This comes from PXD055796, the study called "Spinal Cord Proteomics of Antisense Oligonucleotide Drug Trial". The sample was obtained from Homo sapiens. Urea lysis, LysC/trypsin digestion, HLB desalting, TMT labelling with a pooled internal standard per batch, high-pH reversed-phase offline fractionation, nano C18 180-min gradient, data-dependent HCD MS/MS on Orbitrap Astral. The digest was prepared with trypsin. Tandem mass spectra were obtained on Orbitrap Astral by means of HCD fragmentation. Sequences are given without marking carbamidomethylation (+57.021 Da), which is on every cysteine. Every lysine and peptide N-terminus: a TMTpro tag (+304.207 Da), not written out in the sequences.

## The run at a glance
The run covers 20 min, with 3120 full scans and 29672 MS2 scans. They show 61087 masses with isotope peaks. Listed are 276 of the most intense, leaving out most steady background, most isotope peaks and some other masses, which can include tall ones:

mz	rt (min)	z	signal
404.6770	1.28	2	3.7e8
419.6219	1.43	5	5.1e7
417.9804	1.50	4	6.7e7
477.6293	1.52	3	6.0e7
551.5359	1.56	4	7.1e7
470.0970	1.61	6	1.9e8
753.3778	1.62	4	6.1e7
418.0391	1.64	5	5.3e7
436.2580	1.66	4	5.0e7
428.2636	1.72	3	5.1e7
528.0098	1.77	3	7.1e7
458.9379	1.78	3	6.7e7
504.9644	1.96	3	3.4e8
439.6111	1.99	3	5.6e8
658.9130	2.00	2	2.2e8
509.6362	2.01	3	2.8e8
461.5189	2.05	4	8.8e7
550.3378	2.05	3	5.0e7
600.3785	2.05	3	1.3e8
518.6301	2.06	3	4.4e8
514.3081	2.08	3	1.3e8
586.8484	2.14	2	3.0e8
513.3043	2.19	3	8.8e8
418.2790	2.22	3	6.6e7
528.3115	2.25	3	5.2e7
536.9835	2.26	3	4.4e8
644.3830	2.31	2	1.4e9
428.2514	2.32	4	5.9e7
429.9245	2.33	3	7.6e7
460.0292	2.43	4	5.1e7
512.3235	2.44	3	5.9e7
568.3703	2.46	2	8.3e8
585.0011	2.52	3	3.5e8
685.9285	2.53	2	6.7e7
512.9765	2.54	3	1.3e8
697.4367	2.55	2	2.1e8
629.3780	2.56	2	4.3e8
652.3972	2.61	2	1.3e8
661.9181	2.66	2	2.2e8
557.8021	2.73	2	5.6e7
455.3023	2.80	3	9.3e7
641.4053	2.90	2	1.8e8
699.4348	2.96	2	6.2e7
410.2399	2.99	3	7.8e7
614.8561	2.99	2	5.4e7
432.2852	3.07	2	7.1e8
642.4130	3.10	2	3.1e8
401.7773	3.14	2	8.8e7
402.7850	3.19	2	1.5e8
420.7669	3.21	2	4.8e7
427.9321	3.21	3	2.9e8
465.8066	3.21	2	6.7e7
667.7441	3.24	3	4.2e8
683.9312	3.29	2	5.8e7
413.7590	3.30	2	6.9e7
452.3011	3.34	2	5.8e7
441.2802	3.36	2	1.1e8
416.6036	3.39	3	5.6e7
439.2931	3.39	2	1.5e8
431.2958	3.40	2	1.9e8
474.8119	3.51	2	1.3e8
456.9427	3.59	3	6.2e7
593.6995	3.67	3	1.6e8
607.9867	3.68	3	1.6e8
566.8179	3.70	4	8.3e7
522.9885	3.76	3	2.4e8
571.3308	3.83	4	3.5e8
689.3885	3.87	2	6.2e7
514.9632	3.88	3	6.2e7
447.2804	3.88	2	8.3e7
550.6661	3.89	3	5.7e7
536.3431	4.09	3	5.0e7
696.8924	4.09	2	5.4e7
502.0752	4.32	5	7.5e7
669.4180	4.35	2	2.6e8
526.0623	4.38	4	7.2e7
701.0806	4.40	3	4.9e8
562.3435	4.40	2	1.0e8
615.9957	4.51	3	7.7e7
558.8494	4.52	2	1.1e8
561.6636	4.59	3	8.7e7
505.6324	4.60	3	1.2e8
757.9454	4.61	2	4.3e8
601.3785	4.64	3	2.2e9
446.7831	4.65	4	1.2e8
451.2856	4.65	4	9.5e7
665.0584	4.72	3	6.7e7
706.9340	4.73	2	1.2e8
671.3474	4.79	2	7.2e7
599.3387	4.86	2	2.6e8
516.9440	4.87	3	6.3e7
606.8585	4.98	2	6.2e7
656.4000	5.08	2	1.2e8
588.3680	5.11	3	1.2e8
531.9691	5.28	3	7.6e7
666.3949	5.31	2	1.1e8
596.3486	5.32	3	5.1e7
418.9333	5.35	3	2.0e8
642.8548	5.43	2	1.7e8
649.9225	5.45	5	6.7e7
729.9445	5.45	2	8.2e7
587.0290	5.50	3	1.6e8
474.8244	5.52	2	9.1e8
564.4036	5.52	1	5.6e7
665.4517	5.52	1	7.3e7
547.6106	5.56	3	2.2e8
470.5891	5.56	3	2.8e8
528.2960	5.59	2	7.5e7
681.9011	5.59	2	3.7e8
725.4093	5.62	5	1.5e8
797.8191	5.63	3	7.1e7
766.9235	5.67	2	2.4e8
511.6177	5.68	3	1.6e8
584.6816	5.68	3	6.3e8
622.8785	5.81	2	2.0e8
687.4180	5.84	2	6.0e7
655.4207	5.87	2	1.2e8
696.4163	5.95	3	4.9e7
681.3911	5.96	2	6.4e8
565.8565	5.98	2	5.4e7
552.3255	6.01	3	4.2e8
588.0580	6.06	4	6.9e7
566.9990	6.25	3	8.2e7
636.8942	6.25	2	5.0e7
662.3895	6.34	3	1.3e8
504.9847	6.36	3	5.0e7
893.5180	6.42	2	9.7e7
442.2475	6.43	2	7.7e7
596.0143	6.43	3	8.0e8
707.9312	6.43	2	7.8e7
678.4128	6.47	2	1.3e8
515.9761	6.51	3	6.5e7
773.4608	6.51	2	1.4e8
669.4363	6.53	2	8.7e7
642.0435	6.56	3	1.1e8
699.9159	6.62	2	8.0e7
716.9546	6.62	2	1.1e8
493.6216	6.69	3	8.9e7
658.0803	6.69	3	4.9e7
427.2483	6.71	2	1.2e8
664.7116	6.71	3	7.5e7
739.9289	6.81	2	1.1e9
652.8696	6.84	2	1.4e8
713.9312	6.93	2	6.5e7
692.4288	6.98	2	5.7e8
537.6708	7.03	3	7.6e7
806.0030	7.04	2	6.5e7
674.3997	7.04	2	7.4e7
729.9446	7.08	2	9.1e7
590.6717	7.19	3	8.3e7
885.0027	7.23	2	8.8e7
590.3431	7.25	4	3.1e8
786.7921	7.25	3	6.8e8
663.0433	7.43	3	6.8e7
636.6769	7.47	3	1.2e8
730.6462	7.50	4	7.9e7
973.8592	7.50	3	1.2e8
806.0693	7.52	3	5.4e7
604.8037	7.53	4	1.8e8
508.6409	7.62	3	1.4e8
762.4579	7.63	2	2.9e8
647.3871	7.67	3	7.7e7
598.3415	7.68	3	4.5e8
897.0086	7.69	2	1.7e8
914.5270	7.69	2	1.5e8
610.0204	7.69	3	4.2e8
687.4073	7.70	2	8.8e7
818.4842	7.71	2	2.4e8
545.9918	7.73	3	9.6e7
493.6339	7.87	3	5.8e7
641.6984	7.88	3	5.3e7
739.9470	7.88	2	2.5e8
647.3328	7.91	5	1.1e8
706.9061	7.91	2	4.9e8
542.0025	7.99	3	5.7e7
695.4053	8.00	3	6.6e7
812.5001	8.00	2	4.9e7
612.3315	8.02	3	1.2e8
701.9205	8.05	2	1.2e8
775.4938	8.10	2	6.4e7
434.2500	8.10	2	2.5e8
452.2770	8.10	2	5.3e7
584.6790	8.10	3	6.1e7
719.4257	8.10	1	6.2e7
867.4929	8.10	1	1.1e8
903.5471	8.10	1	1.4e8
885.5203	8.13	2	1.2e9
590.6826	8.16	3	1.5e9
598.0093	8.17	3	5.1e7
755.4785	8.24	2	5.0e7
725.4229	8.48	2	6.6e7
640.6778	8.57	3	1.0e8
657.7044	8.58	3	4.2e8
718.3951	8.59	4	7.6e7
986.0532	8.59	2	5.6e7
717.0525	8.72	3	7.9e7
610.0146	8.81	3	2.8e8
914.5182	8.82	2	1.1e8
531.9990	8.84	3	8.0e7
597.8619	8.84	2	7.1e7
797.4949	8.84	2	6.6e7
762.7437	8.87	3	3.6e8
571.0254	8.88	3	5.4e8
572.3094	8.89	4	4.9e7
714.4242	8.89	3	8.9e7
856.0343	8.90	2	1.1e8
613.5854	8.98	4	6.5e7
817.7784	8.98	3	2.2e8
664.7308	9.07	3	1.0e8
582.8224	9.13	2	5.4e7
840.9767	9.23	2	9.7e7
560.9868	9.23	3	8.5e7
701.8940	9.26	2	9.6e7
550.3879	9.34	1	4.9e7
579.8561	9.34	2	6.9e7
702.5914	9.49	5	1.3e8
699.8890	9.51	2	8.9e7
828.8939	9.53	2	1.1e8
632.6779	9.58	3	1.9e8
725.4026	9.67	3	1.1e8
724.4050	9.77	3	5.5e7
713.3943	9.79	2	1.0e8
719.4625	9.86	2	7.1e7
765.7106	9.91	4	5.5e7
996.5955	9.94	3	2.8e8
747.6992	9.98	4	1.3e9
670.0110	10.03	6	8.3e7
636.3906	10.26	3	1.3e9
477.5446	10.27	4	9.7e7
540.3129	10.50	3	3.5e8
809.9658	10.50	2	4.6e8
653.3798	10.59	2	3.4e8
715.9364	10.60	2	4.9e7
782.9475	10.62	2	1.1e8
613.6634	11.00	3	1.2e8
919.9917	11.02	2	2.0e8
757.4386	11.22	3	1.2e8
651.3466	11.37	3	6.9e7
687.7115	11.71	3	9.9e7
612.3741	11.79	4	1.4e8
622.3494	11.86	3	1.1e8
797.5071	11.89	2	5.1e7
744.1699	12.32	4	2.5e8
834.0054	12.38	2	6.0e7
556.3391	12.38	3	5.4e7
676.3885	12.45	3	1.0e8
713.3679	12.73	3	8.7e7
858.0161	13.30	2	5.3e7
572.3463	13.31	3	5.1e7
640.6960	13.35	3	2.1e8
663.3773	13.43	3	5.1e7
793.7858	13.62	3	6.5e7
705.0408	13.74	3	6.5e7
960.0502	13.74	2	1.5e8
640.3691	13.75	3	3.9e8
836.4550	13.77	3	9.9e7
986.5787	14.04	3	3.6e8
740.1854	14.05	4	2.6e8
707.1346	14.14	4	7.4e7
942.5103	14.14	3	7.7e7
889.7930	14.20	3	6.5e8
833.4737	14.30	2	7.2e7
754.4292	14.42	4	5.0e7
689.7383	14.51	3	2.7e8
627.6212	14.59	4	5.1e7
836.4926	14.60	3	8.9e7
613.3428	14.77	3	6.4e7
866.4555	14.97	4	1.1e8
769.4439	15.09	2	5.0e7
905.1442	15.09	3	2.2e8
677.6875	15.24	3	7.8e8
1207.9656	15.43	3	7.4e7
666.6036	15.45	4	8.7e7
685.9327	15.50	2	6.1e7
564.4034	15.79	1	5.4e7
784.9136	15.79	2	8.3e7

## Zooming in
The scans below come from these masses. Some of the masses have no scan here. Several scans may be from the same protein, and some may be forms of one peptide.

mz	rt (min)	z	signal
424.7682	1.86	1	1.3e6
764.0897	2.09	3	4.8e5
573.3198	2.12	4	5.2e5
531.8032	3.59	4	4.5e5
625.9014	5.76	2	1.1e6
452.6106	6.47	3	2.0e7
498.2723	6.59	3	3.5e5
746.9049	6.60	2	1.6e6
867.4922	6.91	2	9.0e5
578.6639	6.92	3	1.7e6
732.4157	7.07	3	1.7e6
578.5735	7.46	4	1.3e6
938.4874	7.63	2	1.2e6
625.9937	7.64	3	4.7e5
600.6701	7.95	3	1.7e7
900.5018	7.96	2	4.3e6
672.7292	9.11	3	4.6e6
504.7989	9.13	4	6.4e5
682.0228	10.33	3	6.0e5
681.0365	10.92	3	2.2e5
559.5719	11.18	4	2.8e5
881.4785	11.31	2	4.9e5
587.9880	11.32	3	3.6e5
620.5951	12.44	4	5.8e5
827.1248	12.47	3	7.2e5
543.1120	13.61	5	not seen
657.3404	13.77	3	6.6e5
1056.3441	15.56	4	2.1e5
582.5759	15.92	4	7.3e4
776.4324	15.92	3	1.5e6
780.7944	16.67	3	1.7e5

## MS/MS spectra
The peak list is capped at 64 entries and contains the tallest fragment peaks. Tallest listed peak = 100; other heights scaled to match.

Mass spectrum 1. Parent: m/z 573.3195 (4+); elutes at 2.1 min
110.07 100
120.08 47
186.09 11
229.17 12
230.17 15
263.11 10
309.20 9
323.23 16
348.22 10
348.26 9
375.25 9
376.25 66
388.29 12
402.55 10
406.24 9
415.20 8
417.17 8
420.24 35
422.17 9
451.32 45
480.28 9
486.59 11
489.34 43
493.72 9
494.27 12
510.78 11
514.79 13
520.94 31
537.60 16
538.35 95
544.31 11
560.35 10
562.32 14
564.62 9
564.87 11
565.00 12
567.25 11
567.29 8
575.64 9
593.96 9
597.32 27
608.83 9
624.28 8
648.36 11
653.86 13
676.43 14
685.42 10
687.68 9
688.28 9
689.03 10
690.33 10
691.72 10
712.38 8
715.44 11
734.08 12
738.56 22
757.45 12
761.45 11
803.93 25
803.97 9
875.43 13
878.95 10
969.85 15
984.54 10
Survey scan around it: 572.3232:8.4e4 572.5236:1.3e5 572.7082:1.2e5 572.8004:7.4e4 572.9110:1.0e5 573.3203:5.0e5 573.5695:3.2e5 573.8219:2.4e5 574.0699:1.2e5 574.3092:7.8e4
Interpreted peaks:
| m/z | ion |
|---|---|
| 110.07 | Imm-H |
| 538.35 | y2 |
| 376.25 | b1 |
| 120.08 | Imm-F |
| 451.32 | y1 |
| 489.34 | b2 |
| 597.32 | b9^2+ |
| 653.86 | b10^2+ |
| 186.09 | QG internal |
| 685.42 | y3 |
| 984.54 | y6 |
| 348.26 | a1 |
| 608.83 | y8-H2O^2+ |
Candidate: AIQGGTSHHLGQNFSK
Confidence: fairly confident, 90%
From: Bifunctional glutamate/proline--tRNA ligase (EPRS1, P07814)

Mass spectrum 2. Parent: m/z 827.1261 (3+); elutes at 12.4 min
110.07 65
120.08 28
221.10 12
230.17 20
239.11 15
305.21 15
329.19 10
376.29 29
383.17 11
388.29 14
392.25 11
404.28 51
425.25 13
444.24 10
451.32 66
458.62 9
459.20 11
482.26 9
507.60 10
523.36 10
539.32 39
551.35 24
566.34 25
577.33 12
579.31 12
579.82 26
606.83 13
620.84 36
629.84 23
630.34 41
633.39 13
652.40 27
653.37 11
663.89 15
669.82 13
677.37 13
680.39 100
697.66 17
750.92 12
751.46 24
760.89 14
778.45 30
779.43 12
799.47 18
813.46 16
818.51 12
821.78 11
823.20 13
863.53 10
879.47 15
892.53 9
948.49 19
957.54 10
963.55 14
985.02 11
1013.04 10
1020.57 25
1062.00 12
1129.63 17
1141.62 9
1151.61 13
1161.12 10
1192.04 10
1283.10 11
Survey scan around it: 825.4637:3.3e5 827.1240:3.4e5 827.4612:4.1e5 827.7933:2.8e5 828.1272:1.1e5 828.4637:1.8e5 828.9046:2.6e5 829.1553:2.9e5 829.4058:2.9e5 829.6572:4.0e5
Interpreted peaks:
| m/z | ion |
|---|---|
| 451.32 | y1 |
| 110.07 | Imm-H |
| 539.32 | b2 |
| 620.84 | b9-H2O^2+ |
| 778.45 | b5 |
| 120.08 | Imm-F |
| 1020.57 | b7 |
| 566.34 | y2 |
| 629.84 | b9^2+ |
| 948.49 | b14-H2O^2+ |
| 305.21 | intact tag |
| 879.47 | b13^2+ |
| 677.37 | b10-H2O^2+ |
| 579.31 | b8^2+ |
| 750.92 | b11^2+ |
| 392.25 | b1 |
| 653.37 | y8-NH3^2+ |
| 482.26 | PAAIE internal |
Candidate: SFPAAIEHTIQ(+0.98)WARDK
Confidence: leaning, 70%
Other possibilities: SFPAAIEHTIQWAR(+0.98)DK (doubtful, 15%); SFPAAIEHTIQWARDK picked at isotope +1 (doubtful, 5%)
From: Ubiquitin-like modifier-activating enzyme 6 (UBA6, A0AVT1)

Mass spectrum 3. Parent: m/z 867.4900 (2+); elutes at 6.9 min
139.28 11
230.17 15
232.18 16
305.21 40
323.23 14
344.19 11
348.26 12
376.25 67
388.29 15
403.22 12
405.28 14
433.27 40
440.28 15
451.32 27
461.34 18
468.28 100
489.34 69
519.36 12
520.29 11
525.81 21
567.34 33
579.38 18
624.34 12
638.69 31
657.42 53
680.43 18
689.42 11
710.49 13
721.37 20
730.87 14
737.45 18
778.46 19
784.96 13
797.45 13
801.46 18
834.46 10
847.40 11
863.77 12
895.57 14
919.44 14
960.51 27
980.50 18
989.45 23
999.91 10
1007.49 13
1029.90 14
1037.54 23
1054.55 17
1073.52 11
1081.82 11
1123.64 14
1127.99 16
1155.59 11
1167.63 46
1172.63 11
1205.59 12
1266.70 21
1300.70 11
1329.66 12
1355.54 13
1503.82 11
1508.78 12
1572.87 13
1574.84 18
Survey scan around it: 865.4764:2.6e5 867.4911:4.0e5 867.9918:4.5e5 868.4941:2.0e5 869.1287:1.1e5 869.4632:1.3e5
Interpreted peaks:
| m/z | ion |
|---|---|
| 468.28 | b1 |
| 1167.63 | y8 |
| 305.21 | intact tag |
| 567.34 | b2 |
| 451.32 | y1 |
| 1266.70 | y9 |
| 680.43 | b3 |
| 579.38 | y2 |
| 737.45 | b4 |
| 980.50 | y6-NH3 |
| 1054.55 | y7 |
| 440.28 | a1 |
| 1155.59 | b8 |
| 834.46 | b5-H2O |
Candidate: YVLGDTAMQK
Confidence: confident, 99%
From: Ubiquitin-like modifier-activating enzyme 6 (UBA6, A0AVT1)

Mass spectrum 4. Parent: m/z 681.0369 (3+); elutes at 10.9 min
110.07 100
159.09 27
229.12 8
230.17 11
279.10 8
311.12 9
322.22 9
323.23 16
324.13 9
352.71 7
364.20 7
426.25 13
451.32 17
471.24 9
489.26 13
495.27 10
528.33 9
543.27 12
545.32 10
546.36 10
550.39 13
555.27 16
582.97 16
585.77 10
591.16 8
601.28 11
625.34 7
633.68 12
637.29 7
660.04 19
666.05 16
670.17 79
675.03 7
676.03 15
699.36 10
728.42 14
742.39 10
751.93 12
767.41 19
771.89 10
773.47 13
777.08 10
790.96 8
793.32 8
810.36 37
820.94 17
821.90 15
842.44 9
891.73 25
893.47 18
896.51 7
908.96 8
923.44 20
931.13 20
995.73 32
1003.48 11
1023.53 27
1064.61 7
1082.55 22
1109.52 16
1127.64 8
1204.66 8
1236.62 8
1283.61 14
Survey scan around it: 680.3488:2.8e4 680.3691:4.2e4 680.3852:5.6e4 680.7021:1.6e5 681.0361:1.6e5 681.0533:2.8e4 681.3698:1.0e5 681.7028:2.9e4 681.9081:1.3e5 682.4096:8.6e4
Interpreted peaks:
| m/z | ion |
|---|---|
| 110.07 | Imm-H |
| 810.36 | b4 |
| 159.09 | Imm-W |
| 923.44 | b5 |
| 451.32 | y1 |
| 1109.52 | b6 |
| 675.03 | parent-NH3^3+ |
Candidate: TECDLWHLMVK picked at isotope +1
Confidence: leaning, 75%
Other possibilities: anything else (doubtful, 25%)
From: DENN domain-containing protein 3 (DENND3, A2RUS2), if the peptide is right

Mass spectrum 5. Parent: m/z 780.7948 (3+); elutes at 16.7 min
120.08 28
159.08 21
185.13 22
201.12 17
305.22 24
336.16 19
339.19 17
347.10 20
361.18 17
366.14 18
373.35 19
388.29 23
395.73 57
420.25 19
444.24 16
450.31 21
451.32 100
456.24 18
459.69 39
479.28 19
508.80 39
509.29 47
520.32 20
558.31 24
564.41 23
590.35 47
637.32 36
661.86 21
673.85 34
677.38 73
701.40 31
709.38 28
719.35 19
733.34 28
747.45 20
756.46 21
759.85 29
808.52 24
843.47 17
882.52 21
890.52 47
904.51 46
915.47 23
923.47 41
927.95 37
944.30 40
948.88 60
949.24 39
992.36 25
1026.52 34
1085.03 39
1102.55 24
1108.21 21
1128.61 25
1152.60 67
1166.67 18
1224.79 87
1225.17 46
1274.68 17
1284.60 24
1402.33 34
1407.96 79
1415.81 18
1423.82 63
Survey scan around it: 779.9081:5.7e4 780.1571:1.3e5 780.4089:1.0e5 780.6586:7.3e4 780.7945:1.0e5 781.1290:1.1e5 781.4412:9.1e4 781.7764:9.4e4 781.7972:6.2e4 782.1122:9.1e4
Interpreted peaks:
| m/z | ion |
|---|---|
| 451.32 | y1 |
| 677.38 | b4 |
| 904.51 | b6 |
| 120.08 | Imm-F |
| 564.41 | y2 |
| 1274.68 | b10 |
Candidate: TAEALNLDAALFELIK
Confidence: fairly confident, 90%
From: Serine/threonine-protein kinase SMG1 (SMG1, Q96Q15)

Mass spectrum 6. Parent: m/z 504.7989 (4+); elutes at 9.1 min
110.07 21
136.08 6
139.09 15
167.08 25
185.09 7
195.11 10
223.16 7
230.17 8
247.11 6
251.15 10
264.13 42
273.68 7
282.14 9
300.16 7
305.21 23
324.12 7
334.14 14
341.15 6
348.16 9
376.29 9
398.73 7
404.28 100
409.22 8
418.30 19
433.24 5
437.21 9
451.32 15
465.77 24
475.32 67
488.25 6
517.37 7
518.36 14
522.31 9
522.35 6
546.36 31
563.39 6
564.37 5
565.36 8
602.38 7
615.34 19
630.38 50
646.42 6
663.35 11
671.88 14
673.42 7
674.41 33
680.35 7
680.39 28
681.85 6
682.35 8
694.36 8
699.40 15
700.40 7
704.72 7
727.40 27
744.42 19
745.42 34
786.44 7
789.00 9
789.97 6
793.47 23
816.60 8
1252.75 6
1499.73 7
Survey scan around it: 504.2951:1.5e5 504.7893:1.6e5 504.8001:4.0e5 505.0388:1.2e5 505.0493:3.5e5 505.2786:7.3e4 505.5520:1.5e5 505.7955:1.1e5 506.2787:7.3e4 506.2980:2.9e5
Interpreted peaks:
| m/z | ion |
|---|---|
| 475.32 | b2 |
| 674.41 | b4 |
| 546.36 | b3 |
| 680.39 | y3 |
| 727.40 | y10-NH3^2+ |
| 465.77 | y5^2+ |
| 793.47 | y4 |
| 305.21 | intact tag |
| 110.07 | Imm-H |
| 615.34 | y8^2+ |
| 418.30 | b1 |
| 451.32 | y1 |
| 671.88 | y9^2+ |
| 518.36 | a3 |
| 522.31 | y6^2+ |
| 437.21 | ADLH internal |
| 565.36 | y2 |
| 300.16 | LAD internal |
| 646.42 | a4 |
Candidate: LGAQLADLHLDNK
Confidence: confident, 99%
From: Ketosamine-3-kinase (FN3KRP, Q9HA64)

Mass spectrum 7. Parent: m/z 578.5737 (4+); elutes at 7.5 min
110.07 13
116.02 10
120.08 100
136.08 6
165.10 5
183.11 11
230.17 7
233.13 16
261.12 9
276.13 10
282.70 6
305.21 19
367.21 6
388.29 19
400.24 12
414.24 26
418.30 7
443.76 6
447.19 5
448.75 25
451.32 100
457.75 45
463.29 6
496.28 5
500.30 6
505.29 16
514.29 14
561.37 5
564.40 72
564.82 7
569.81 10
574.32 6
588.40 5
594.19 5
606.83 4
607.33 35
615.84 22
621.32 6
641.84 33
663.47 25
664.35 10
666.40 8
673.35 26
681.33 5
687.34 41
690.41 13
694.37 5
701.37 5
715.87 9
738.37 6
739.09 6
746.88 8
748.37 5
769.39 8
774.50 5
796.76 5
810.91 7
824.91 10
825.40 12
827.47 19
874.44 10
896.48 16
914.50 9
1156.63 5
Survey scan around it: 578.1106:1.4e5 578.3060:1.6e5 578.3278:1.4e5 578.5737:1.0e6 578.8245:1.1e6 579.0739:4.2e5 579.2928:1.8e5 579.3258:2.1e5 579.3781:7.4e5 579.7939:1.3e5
Interpreted peaks:
| m/z | ion |
|---|---|
| 451.32 | y1 |
| 120.08 | Imm-F |
| 564.40 | y2 |
| 457.75 | b6^2+ |
| 687.34 | b10^2+ |
| 607.33 | b9^2+ |
| 414.24 | b5^2+ |
| 448.75 | b6-H2O^2+ |
| 663.47 | y3 |
| 827.47 | b5 |
| 305.21 | intact tag |
| 505.29 | b7-H2O^2+ |
| 514.29 | b7^2+ |
| 690.41 | b4 |
| 110.07 | Imm-H |
| 825.40 | b12^2+ M+1 |
| 824.91 | b12^2+ |
| 569.81 | b8-H2O^2+ |
| 874.44 | b13^2+ |
| 276.13 | FQ internal |
| 914.50 | b6 |
| 418.30 | b1 |
| 282.70 | y2^2+ |
| 774.50 | y4-NH3 |
| 1156.63 | b8 |
Candidate: IQSGHSLEGCFQVIK
Confidence: confident, 99%
From: Ubiquitin-like modifier-activating enzyme 6 (UBA6, A0AVT1)

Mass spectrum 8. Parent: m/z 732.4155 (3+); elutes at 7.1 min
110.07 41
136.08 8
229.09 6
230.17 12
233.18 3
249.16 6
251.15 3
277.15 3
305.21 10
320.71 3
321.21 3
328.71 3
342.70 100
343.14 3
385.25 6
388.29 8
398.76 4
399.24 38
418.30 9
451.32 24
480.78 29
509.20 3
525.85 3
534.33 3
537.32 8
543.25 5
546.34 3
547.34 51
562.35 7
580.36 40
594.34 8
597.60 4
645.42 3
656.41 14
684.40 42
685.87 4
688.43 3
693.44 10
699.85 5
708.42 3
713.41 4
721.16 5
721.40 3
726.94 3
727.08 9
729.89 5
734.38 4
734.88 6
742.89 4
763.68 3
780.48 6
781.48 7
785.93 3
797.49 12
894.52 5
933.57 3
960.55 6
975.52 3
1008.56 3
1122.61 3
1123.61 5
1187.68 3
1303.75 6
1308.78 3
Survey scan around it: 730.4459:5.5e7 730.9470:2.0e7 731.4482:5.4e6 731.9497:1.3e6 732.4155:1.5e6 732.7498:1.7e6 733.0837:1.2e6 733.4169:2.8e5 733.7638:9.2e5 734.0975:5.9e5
Interpreted peaks:
| m/z | ion |
|---|---|
| 342.70 | b3^2+ |
| 547.34 | b2 |
| 684.40 | b3 |
| 110.07 | Imm-H |
| 580.36 | y2 |
| 399.24 | b4^2+ |
| 480.78 | b5^2+ |
| 451.32 | y1 |
| 656.41 | a3 |
| 797.49 | b4 |
| 693.44 | y3 |
| 305.21 | intact tag |
| 418.30 | b1 |
| 594.34 | b7^2+ |
| 537.32 | b6^2+ |
| 136.08 | Imm-Y |
| 562.35 | y2-H2O |
| 229.09 | NN internal |
| 780.48 | y4 |
| 249.16 | LY-CO internal |
| 960.55 | b5 |
| 894.52 | y5 |
| 543.25 | EHLY internal |
| 742.89 | b10-H2O^2+ |
| 1008.56 | y6 |
| 277.15 | LY internal |
| 251.15 | HL internal |
| 1122.61 | y7 |
| 1187.68 | b7 |
| 343.14 | NNN internal |
Candidate: LEHLYLNNNSIEK
Confidence: confident, 99%
From: Prolargin (PRELP, P51888)

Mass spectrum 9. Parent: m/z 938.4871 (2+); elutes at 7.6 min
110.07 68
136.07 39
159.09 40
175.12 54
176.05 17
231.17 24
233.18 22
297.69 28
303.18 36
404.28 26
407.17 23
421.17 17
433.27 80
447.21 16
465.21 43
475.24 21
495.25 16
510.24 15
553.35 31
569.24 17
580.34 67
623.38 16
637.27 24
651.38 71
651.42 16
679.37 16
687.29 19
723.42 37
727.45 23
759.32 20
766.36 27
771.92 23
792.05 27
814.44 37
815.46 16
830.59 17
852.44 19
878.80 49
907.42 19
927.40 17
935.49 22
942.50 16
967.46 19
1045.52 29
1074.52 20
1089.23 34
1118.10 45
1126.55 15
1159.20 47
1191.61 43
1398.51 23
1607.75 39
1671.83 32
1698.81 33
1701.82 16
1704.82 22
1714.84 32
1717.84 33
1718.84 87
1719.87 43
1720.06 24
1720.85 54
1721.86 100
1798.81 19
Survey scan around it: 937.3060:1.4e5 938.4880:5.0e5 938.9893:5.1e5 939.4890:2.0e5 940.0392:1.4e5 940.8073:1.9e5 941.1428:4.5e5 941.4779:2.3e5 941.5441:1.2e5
Interpreted peaks:
| m/z | ion |
|---|---|
| 433.27 | b1 |
| 651.38 | b3 |
| 580.34 | b2 |
| 175.12 | y1 |
| 159.09 | Imm-W |
| 136.07 | Imm-Y |
| 814.44 | b4 |
| 623.38 | a3 |
| 942.50 | b5 |
| 1126.55 | b7-NH3 |
| 510.24 | FAYQ internal |
Candidate: QFAYQNSWGLTTR
Confidence: confident, 99%
From: Bifunctional glutamate/proline--tRNA ligase (EPRS1, P07814)

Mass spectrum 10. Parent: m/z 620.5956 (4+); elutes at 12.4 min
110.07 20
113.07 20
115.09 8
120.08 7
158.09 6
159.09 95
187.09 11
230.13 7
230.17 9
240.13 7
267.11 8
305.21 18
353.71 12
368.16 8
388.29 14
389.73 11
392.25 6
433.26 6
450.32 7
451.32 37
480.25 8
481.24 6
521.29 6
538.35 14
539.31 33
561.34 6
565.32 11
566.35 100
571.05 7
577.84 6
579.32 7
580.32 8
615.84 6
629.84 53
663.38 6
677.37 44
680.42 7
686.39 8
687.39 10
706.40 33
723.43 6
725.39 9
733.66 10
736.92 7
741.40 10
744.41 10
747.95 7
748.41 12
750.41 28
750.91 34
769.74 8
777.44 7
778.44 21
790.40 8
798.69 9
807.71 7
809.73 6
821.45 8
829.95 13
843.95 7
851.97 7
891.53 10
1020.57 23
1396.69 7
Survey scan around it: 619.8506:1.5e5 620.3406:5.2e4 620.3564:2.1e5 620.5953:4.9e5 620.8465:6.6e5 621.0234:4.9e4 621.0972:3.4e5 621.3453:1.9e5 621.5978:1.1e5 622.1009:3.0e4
Interpreted peaks:
| m/z | ion |
|---|---|
| 566.35 | y2 |
| 159.09 | Imm-W |
| 629.84 | b9^2+ |
| 677.37 | b10-H2O^2+ |
| 451.32 | y1 |
| 750.91 | b11^2+ |
| 539.31 | b2 |
| 1020.57 | b7 |
| 778.44 | b5 |
| 110.07 | Imm-H |
| 305.21 | intact tag |
| 891.53 | b6 |
| 267.11 | EH internal |
| 120.08 | Imm-F |
| 579.32 | b8^2+ |
| 843.95 | b12^2+ |
| 481.24 | IEHT internal |
| 392.25 | b1 |
Candidate: SFPAAIEHTIQ(+0.98)WARDK
Confidence: fairly confident, 85%
Other possibilities: anything else (doubtful, 15%)
From: Ubiquitin-like modifier-activating enzyme 6 (UBA6, A0AVT1)

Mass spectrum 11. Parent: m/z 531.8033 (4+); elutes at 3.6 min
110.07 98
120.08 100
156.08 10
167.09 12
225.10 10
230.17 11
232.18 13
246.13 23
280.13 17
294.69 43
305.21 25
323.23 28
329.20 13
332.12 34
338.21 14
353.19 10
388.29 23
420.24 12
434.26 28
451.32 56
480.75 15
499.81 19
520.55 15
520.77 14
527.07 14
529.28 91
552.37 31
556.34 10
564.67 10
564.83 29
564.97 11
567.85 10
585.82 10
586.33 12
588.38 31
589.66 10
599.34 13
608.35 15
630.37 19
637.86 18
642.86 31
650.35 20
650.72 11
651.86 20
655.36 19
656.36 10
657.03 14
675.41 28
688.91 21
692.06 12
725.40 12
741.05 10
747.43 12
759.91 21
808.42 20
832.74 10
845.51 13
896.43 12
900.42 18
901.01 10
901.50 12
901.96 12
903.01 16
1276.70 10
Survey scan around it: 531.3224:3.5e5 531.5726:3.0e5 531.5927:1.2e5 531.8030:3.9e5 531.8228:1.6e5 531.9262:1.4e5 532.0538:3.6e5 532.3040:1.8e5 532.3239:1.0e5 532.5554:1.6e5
Interpreted peaks:
| m/z | ion |
|---|---|
| 120.08 | Imm-F |
| 110.07 | Imm-H |
| 451.32 | y1 |
| 294.69 | y2^2+ |
| 588.38 | y2 |
| 642.86 | b6-H2O^2+ |
| 564.83 | b4^2+ |
| 675.41 | y3 |
| 305.21 | intact tag |
| 759.91 | b8-H2O^2+ |
| 651.86 | b6^2+ |
| 608.35 | b5^2+ |
| 338.21 | y3^2+ |
| 599.34 | b5-H2O^2+ |
| 329.20 | y3-H2O^2+ |
| 420.24 | b1 |
| 725.40 | b7^2+ |
Candidate: DKFESSFSHK
Confidence: confident, 99%
From: Ubiquitin-like modifier-activating enzyme 6 (UBA6, A0AVT1)

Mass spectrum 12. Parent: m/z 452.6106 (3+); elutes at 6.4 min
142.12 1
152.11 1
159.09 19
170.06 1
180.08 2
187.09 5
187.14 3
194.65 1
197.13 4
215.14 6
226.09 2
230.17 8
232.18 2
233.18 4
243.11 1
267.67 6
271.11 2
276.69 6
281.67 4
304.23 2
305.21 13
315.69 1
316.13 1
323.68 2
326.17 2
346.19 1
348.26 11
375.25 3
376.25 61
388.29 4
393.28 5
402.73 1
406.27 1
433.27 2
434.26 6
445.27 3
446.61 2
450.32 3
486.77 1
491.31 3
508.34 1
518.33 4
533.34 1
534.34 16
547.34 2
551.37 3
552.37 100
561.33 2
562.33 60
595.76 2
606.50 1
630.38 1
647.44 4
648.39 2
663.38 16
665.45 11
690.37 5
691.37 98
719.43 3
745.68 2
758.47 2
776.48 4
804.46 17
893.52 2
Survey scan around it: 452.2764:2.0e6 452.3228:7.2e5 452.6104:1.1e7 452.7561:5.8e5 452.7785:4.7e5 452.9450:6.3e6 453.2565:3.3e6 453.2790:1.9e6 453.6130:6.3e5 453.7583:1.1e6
Interpreted peaks: none made
Candidate: unknown

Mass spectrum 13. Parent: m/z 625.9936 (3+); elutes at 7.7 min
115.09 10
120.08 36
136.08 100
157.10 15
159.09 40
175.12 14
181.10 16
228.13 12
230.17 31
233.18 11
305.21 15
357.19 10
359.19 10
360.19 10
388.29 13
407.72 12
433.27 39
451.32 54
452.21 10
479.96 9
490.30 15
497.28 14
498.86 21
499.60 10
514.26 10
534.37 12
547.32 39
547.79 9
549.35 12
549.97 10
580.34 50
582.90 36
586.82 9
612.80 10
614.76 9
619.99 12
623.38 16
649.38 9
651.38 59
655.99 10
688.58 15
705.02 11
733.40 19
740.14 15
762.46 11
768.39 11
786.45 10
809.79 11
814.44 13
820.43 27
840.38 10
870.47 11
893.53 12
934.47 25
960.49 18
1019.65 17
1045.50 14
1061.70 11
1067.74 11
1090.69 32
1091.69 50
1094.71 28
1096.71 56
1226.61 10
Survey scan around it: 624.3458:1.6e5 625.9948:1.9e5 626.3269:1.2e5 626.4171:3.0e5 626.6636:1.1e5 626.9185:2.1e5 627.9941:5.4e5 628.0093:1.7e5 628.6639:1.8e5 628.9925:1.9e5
The same neutral mass as scan 9, at another charge and at about the same time. Recurring here: that scan's b1, b2, b3, b4 and y1.
Interpreted peaks:
| m/z | ion |
|---|---|
| 136.08 | Imm-Y |
| 651.38 | b3 |
| 580.34 | b2 |
| 159.09 | Imm-W |
| 547.32 | y5 |
| 433.27 | b1 |
| 120.08 | Imm-F |
| 820.43 | y7 |
| 934.47 | y8 |
| 733.40 | y6 |
| 623.38 | a3 |
| 490.30 | y4 |
| 305.21 | intact tag |
| 1045.50 | y9-NH3 |
| 175.12 | y1 |
| 814.44 | b4 |
| 619.99 | parent-H2O^3+ |
| 360.19 | y3-NH3 |
| 357.19 | WGL internal |
| 786.45 | a4 |
Candidate: QFAYQNSWGLTTR
Confidence: confident, 99%
From: Bifunctional glutamate/proline--tRNA ligase (EPRS1, P07814)

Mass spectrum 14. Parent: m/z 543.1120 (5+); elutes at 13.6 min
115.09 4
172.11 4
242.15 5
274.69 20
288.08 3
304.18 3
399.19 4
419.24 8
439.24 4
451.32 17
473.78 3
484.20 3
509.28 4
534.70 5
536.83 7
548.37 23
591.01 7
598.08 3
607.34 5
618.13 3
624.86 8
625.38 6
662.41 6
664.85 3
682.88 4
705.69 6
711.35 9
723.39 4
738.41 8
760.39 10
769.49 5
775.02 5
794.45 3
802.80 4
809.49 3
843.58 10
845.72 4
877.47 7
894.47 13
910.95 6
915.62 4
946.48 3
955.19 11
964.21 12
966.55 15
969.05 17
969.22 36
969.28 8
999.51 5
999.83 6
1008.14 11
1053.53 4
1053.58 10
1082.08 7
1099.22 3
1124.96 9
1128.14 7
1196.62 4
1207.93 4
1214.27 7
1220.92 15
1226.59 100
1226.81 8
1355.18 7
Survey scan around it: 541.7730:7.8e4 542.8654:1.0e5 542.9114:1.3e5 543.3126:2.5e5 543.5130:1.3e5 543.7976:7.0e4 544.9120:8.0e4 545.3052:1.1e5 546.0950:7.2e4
Interpreted peaks:
| m/z | ion |
|---|---|
| 548.37 | y2 |
| 274.69 | y2^2+ |
| 451.32 | y1 |
| 738.41 | b4 |
| 877.47 | b6-NH3 |
| 662.41 | y3 |
| 723.39 | y11-NH3^2+ |
| 473.78 | y6-NH3^2+ |
Candidate: FTANVGIQIVGDDLTVTNPK picked at isotope +1
Confidence: tentative, 60%
Other possibilities: anything else (tentative, 40%)
From: Gamma-enolase (ENO2, P09104), if the peptide is right

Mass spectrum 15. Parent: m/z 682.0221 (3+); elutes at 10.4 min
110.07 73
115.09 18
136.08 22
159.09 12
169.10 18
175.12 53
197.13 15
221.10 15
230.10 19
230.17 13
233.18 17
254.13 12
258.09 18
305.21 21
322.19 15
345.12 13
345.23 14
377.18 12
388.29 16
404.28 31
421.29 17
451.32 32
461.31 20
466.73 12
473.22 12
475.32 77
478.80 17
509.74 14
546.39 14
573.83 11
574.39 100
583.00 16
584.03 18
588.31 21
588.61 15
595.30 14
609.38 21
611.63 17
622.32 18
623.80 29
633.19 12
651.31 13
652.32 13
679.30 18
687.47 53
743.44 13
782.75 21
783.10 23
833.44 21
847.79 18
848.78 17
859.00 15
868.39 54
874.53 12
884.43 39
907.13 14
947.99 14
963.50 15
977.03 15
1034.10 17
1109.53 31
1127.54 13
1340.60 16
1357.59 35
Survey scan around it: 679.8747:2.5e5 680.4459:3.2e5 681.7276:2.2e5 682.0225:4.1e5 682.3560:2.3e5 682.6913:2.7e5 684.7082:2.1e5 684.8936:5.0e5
Interpreted peaks:
| m/z | ion |
|---|---|
| 574.39 | b3 |
| 475.32 | b2 |
| 175.12 | y1 |
| 687.47 | b4 |
| 884.43 | y7 |
| 1357.59 | y11 |
| 404.28 | b1 |
| 305.21 | intact tag |
| 679.30 | y11^2+ |
| 322.19 | y2 |
| 595.30 | y4 |
| 546.39 | a3 |
| 345.12 | PCS internal |
Candidate: VAVLPCSESTTCLFR
Confidence: confident, 99%
From: Protein KIBRA (WWC1, Q8IX03)

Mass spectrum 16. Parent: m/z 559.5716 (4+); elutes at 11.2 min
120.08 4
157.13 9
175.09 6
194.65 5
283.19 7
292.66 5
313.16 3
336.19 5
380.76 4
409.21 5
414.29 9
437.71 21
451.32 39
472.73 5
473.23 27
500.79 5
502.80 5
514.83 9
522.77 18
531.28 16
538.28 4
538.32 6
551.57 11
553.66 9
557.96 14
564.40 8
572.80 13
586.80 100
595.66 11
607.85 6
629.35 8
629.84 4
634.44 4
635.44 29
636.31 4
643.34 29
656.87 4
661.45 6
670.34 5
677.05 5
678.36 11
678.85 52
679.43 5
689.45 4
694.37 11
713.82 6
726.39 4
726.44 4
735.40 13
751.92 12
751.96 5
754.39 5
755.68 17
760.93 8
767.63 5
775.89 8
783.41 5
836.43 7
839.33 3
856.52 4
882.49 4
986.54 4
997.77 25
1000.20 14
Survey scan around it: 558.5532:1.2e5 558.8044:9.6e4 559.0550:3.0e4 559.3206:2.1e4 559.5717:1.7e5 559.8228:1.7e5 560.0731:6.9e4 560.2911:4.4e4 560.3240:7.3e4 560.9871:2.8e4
Interpreted peaks:
| m/z | ion |
|---|---|
| 586.80 | b8^2+ |
| 678.85 | b10^2+ |
| 451.32 | y1 |
| 635.44 | y3 |
| 643.34 | b9^2+ |
| 473.23 | b6^2+ |
| 437.71 | b5^2+ |
| 522.77 | b7^2+ |
| 735.40 | b11^2+ |
| 564.40 | y2 |
| 836.43 | b13^2+ |
| 670.34 | b10-NH3^2+ |
| 726.39 | b11-H2O^2+ |
| 636.31 | b3 |
Candidate: ESDTHAVQIALMALK
Confidence: confident, 99%
From: Guanylate cyclase soluble subunit alpha-1 (GUCY1A1, Q02108)

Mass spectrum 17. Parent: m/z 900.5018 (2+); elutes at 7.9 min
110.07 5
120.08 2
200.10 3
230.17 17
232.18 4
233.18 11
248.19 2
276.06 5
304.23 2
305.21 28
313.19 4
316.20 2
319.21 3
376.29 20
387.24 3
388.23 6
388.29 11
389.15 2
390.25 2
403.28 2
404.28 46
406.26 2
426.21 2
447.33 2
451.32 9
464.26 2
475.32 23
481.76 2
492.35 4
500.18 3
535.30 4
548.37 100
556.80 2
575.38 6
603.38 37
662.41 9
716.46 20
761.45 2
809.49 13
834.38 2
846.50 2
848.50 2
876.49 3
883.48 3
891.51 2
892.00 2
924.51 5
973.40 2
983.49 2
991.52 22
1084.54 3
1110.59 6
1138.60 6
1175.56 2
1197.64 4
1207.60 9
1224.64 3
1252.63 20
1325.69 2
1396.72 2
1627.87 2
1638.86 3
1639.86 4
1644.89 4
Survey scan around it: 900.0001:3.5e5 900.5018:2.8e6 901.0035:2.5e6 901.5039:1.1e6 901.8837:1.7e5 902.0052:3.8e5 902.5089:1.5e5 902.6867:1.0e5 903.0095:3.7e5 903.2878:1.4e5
Interpreted peaks:
| m/z | ion |
|---|---|
| 548.37 | y2 |
| 404.28 | b1 |
| 603.38 | b3 |
| 305.21 | intact tag |
| 475.32 | b2 |
| 991.52 | b6 |
| 376.29 | a1 |
| 1252.63 | b8 |
| 716.46 | b4 |
| 809.49 | y4 |
| 662.41 | y3 |
| 451.32 | y1 |
| 1110.59 | a7 |
| 575.38 | a3 |
| 1138.60 | b7 |
| 924.51 | y5 |
| 276.06 | CD internal |
| 1197.64 | y7 |
| 313.19 | AQL internal |
| 1224.64 | a8 |
| 200.10 | AQ internal |
| 1084.54 | y6 |
| 876.49 | b5 |
| 120.08 | Imm-F |
| 447.33 | a2 |
| 389.15 | LCD internal |
| 1325.69 | y8 |
| 1396.72 | y9 |
| 892.00 | parent-NH3^2+ |
| 848.50 | a5 |
Candidate: VAQLCDFNPK
Confidence: confident, 99%
From: Clathrin light chain B (CLTB, P09497)

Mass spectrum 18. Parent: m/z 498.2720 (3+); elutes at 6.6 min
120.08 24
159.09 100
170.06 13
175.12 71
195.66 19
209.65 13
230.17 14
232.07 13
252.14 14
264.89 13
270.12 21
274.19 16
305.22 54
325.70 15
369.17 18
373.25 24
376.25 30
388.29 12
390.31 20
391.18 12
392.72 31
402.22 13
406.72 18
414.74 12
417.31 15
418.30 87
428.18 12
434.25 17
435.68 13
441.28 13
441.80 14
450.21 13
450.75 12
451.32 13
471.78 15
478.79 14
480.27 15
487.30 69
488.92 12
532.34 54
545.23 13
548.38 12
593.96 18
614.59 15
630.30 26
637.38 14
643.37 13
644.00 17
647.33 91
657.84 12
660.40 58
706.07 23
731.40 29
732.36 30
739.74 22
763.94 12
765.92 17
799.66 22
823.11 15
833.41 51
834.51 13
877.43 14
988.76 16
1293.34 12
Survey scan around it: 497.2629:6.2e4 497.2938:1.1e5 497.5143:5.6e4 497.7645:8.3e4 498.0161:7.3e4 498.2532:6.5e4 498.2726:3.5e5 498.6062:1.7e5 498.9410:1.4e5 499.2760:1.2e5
Interpreted peaks:
| m/z | ion |
|---|---|
| 159.09 | Imm-W |
| 647.33 | y5 |
| 418.30 | b1 |
| 175.12 | y1 |
| 487.30 | y4 |
| 660.40 | b3 |
| 305.22 | intact tag |
| 532.34 | b2 |
| 833.41 | y6 |
| 630.30 | y5-NH3 |
| 373.25 | y3 |
| 390.31 | a1 |
| 274.19 | y2 |
| 643.37 | b3-NH3 |
Candidate: LNQWCNVVR
Confidence: confident, 99%
From: Bifunctional glutamate/proline--tRNA ligase (EPRS1, P07814)

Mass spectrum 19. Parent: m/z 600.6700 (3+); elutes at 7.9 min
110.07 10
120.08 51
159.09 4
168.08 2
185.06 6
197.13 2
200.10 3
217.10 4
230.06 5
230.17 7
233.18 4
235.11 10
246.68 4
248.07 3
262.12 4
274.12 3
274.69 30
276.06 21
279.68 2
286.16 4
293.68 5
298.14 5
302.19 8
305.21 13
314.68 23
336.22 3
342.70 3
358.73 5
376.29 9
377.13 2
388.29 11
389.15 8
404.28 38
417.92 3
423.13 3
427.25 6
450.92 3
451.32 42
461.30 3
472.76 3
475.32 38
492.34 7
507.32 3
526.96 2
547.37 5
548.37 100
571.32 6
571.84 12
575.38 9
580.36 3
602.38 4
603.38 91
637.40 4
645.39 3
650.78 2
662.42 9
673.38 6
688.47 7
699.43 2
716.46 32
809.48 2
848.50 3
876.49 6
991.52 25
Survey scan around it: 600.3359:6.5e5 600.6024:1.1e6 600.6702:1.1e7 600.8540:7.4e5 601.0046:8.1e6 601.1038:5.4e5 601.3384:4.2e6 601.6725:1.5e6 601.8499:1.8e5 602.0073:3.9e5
The same neutral mass as scan 17, in a different charge state and at about the same time. Shared peaks include that scan's b3, b4, b5, b6, y1, y2, y3 and y4.
Interpreted peaks:
| m/z | ion |
|---|---|
| 548.37 | y2 |
| 603.38 | b3 |
| 120.08 | Imm-F |
| 451.32 | y1 |
| 475.32 | b2 |
| 404.28 | b1 |
| 716.46 | b4 |
| 274.69 | y2^2+ |
| 991.52 | b6 |
| 276.06 | CD internal |
| 305.21 | intact tag |
| 376.29 | a1 |
| 575.38 | a3 |
| 662.42 | y3 |
| 389.15 | LCD internal |
| 688.47 | a4 |
| 876.49 | b5 |
| 262.12 | FN internal |
| 200.10 | AQ internal |
| 248.07 | CD-CO internal |
| 645.39 | y3-NH3 |
| 423.13 | CDF internal |
| 274.12 | LC internal |
| 848.50 | a5 |
| 809.48 | y4 |
| 699.43 | b4-NH3 |
Candidate: VAQLCDFNPK
Confidence: confident, 99%
From: Clathrin light chain B (CLTB, P09497)

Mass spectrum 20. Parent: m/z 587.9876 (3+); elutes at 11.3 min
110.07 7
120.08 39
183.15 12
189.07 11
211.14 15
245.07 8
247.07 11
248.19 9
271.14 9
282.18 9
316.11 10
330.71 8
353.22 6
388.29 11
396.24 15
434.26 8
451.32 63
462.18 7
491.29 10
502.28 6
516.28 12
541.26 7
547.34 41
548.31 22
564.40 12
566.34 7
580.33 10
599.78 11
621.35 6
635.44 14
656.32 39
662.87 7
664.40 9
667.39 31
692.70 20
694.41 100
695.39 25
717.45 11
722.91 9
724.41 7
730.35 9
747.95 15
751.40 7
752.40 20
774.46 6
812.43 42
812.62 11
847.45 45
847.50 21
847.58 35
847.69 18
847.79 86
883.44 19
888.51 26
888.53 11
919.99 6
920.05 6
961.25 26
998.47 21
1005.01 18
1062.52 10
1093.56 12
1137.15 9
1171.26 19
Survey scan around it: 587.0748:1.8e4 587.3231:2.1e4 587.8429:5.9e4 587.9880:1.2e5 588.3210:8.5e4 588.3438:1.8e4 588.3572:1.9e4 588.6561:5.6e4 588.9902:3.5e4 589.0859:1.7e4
Interpreted peaks:
| m/z | ion |
|---|---|
| 451.32 | y1 |
| 120.08 | Imm-F |
| 667.39 | a3 |
| 695.39 | b3 |
| 548.31 | b2 |
| 998.47 | b6 |
| 752.40 | b4 |
| 883.44 | b5 |
| 635.44 | y3 |
| 564.40 | y2 |
| 491.29 | b1 |
| 316.11 | DEA internal |
| 724.41 | a4 |
Candidate: WGFGMDEALK
Confidence: confident, 99%
From: Regulator of G-protein signaling 7 (RGS7, P49802)

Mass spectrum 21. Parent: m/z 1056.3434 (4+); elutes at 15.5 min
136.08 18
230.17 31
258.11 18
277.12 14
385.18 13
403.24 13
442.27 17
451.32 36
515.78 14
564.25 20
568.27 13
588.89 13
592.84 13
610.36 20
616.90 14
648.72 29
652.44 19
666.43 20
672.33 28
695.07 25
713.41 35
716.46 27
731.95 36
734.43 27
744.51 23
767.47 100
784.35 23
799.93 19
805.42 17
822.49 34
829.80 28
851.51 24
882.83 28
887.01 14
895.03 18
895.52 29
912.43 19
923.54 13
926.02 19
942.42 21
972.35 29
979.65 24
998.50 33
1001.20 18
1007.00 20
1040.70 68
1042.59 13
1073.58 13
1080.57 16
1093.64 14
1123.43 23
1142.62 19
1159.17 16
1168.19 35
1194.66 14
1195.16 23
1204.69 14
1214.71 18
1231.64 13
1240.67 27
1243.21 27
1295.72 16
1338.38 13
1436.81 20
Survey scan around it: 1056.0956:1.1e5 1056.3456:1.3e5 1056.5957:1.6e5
Interpreted peaks:
| m/z | ion |
|---|---|
| 767.47 | b9^2+ |
| 731.95 | b8^2+ |
| 451.32 | y1 |
| 822.49 | y4 |
| 851.51 | b11^2+ |
| 979.65 | b3 |
| 1195.16 | b19^2+ M+1 |
| 666.43 | b7^2+ |
| 895.03 | b12^2+ |
| 1194.66 | b19^2+ |
| 616.90 | b6^2+ |
| 1204.69 | y8-NH3 |
| 1093.64 | y7 |
| 923.54 | b13^2+ |
| 403.24 | y4-NH3^2+ |
| 1042.59 | b16-NH3^2+ |
Candidate: ELKPVGVMAPASGPASTDAVSALLEQTAVELEK picked at isotope +1
Confidence: fairly confident, 90%
From: Protein KIBRA (WWC1, Q8IX03)

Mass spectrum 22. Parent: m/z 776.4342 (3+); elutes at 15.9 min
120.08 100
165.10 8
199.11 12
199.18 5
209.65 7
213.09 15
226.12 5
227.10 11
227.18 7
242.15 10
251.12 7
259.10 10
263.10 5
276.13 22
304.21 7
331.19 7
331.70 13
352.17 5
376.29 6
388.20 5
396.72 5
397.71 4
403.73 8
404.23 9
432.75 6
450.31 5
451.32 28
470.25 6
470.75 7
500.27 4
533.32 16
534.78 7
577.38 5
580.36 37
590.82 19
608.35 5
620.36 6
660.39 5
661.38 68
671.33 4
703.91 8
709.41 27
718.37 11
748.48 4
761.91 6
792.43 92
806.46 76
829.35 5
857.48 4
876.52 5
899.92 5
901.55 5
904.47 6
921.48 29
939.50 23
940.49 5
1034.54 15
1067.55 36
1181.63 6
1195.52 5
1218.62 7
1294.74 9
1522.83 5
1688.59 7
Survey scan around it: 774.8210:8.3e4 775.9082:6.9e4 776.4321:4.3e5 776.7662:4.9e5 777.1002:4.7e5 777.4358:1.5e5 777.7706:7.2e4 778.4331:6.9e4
Interpreted peaks:
| m/z | ion |
|---|---|
| 120.08 | Imm-F |
| 792.43 | b4 |
| 806.46 | y4 |
| 661.38 | b3 |
| 580.36 | y2 |
| 1067.55 | b6 |
| 921.48 | y5 |
| 451.32 | y1 |
| 709.41 | y3 |
| 939.50 | b5 |
| 276.13 | FQ internal |
| 533.32 | b2 |
| 213.09 | DP internal |
| 199.11 | PE-CO internal |
| 227.10 | PE internal |
| 242.15 | QI internal |
| 403.73 | y4^2+ |
| 227.18 | IL internal |
| 376.29 | a1 |
| 904.47 | y5-NH3 |
| 199.18 | IL-CO internal |
Candidate: VEQMFQILLDPEEK
Confidence: confident, 99%
From: Protein unc-45 homolog A (UNC45A, Q9H3U1)

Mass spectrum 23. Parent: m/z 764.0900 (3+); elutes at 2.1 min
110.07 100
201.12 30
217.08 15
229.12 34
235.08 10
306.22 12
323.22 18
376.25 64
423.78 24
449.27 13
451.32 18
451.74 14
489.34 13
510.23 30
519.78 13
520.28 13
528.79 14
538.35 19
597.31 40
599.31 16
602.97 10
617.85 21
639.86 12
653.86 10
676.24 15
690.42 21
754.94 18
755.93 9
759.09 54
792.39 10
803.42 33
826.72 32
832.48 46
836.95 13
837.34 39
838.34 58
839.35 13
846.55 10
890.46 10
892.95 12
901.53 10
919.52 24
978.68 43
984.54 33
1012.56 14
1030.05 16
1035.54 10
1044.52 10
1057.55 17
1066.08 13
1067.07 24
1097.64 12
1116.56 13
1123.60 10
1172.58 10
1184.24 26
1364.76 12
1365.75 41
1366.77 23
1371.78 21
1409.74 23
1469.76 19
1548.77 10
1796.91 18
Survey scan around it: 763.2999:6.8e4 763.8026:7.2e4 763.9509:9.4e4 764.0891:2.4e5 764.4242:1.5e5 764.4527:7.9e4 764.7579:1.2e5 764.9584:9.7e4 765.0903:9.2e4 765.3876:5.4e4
Same neutral mass as scan 1, at another charge and at about the same time. Shared peaks include scan 1's b1, b2, b9^2+, b10^2+, y1, y2 and y6.
Interpreted peaks:
| m/z | ion |
|---|---|
| 110.07 | Imm-H |
| 376.25 | b1 |
| 832.48 | b6 |
| 597.31 | b9^2+ |
| 984.54 | y6 |
| 803.42 | b13^2+ |
| 919.52 | b7 |
| 617.85 | y8^2+ |
| 538.35 | y2 |
| 451.32 | y1 |
| 528.79 | b8^2+ |
| 489.34 | b2 |
| 520.28 | b8-NH3^2+ |
| 519.78 | b8-H2O^2+ |
| 892.95 | y14-NH3^2+ |
| 1097.64 | y7 |
| 653.86 | b10^2+ |
Candidate: AIQGGTSHHLGQNFSK
Confidence: confident, 99%
From: Bifunctional glutamate/proline--tRNA ligase (EPRS1, P07814)

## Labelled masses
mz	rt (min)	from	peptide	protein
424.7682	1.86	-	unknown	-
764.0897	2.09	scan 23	AIQGGTSHHLGQNFSK	EPRS1
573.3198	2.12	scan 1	AIQGGTSHHLGQNFSK	EPRS1
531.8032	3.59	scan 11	DKFESSFSHK	UBA6
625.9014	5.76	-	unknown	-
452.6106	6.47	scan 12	unknown	-
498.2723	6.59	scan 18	LNQWCNVVR	EPRS1
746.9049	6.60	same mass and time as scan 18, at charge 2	LNQWCNVVR	EPRS1
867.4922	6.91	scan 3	YVLGDTAMQK	UBA6
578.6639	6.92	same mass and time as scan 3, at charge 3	YVLGDTAMQK	UBA6
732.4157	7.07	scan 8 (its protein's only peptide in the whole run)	LEHLYLNNNSIEK	PRELP (rests on one peptide)
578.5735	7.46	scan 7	IQSGHSLEGCFQVIK	UBA6
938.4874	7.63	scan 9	QFAYQNSWGLTTR	EPRS1
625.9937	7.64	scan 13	QFAYQNSWGLTTR	EPRS1
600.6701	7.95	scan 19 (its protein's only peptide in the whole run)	VAQLCDFNPK	CLTB (rests on one peptide)
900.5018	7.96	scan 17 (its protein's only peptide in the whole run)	VAQLCDFNPK	CLTB (rests on one peptide)
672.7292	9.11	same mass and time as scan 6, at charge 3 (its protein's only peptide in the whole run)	LGAQLADLHLDNK	FN3KRP (rests on one peptide)
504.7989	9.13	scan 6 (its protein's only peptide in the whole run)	LGAQLADLHLDNK	FN3KRP (rests on one peptide)
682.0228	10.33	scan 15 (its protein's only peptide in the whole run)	VAVLPCSESTTCLFR	WWC1 (rests on one peptide)
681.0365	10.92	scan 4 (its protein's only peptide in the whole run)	TECDLWHLMVK picked at isotope +1 (uncertain)	DENND3, if the peptide is right (rests on one peptide)
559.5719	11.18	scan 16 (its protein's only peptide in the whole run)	ESDTHAVQIALMALK	GUCY1A1 (rests on one peptide)
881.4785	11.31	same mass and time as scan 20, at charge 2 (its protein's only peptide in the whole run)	WGFGMDEALK	RGS7 (rests on one peptide)
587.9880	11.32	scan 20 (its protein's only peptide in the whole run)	WGFGMDEALK	RGS7 (rests on one peptide)
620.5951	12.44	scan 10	SFPAAIEHTIQ(+0.98)WARDK	UBA6
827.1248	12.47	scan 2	SFPAAIEHTIQ(+0.98)WARDK (modification uncertain)	UBA6
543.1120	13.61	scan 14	FTANVGIQIVGDDLTVTNPK picked at isotope +1 (uncertain)	ENO2, if the peptide is right
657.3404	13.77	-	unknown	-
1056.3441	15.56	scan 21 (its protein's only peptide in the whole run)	ELKPVGVMAPASGPASTDAVSALLEQTAVELEK picked at isotope +1	WWC1 (rests on one peptide)
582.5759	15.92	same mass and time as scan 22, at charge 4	VEQMFQILLDPEEK	UNC45A
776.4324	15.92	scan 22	VEQMFQILLDPEEK	UNC45A
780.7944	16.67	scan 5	TAEALNLDAALFELIK	SMG1

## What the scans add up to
- Scans 1, 9, 13, 18 and 23: 3 peptides of Bifunctional glutamate/proline--tRNA ligase (EPRS1, P07814). These scans cover residues 1144-1152, 1235-1250 and 1266-1278 of its 1512 residues.
- Scans 2, 3, 7, 10 and 11: 4 peptides of Ubiquitin-like modifier-activating enzyme 6 (UBA6, A0AVT1). These scans cover residues 49-58, 629-652 and 673-687 of its 1052 residues.
- Scans 15 and 21: 2 peptides of Protein KIBRA (WWC1, Q8IX03). These scans cover residues 700-714 and 795-827 of its 1113 residues.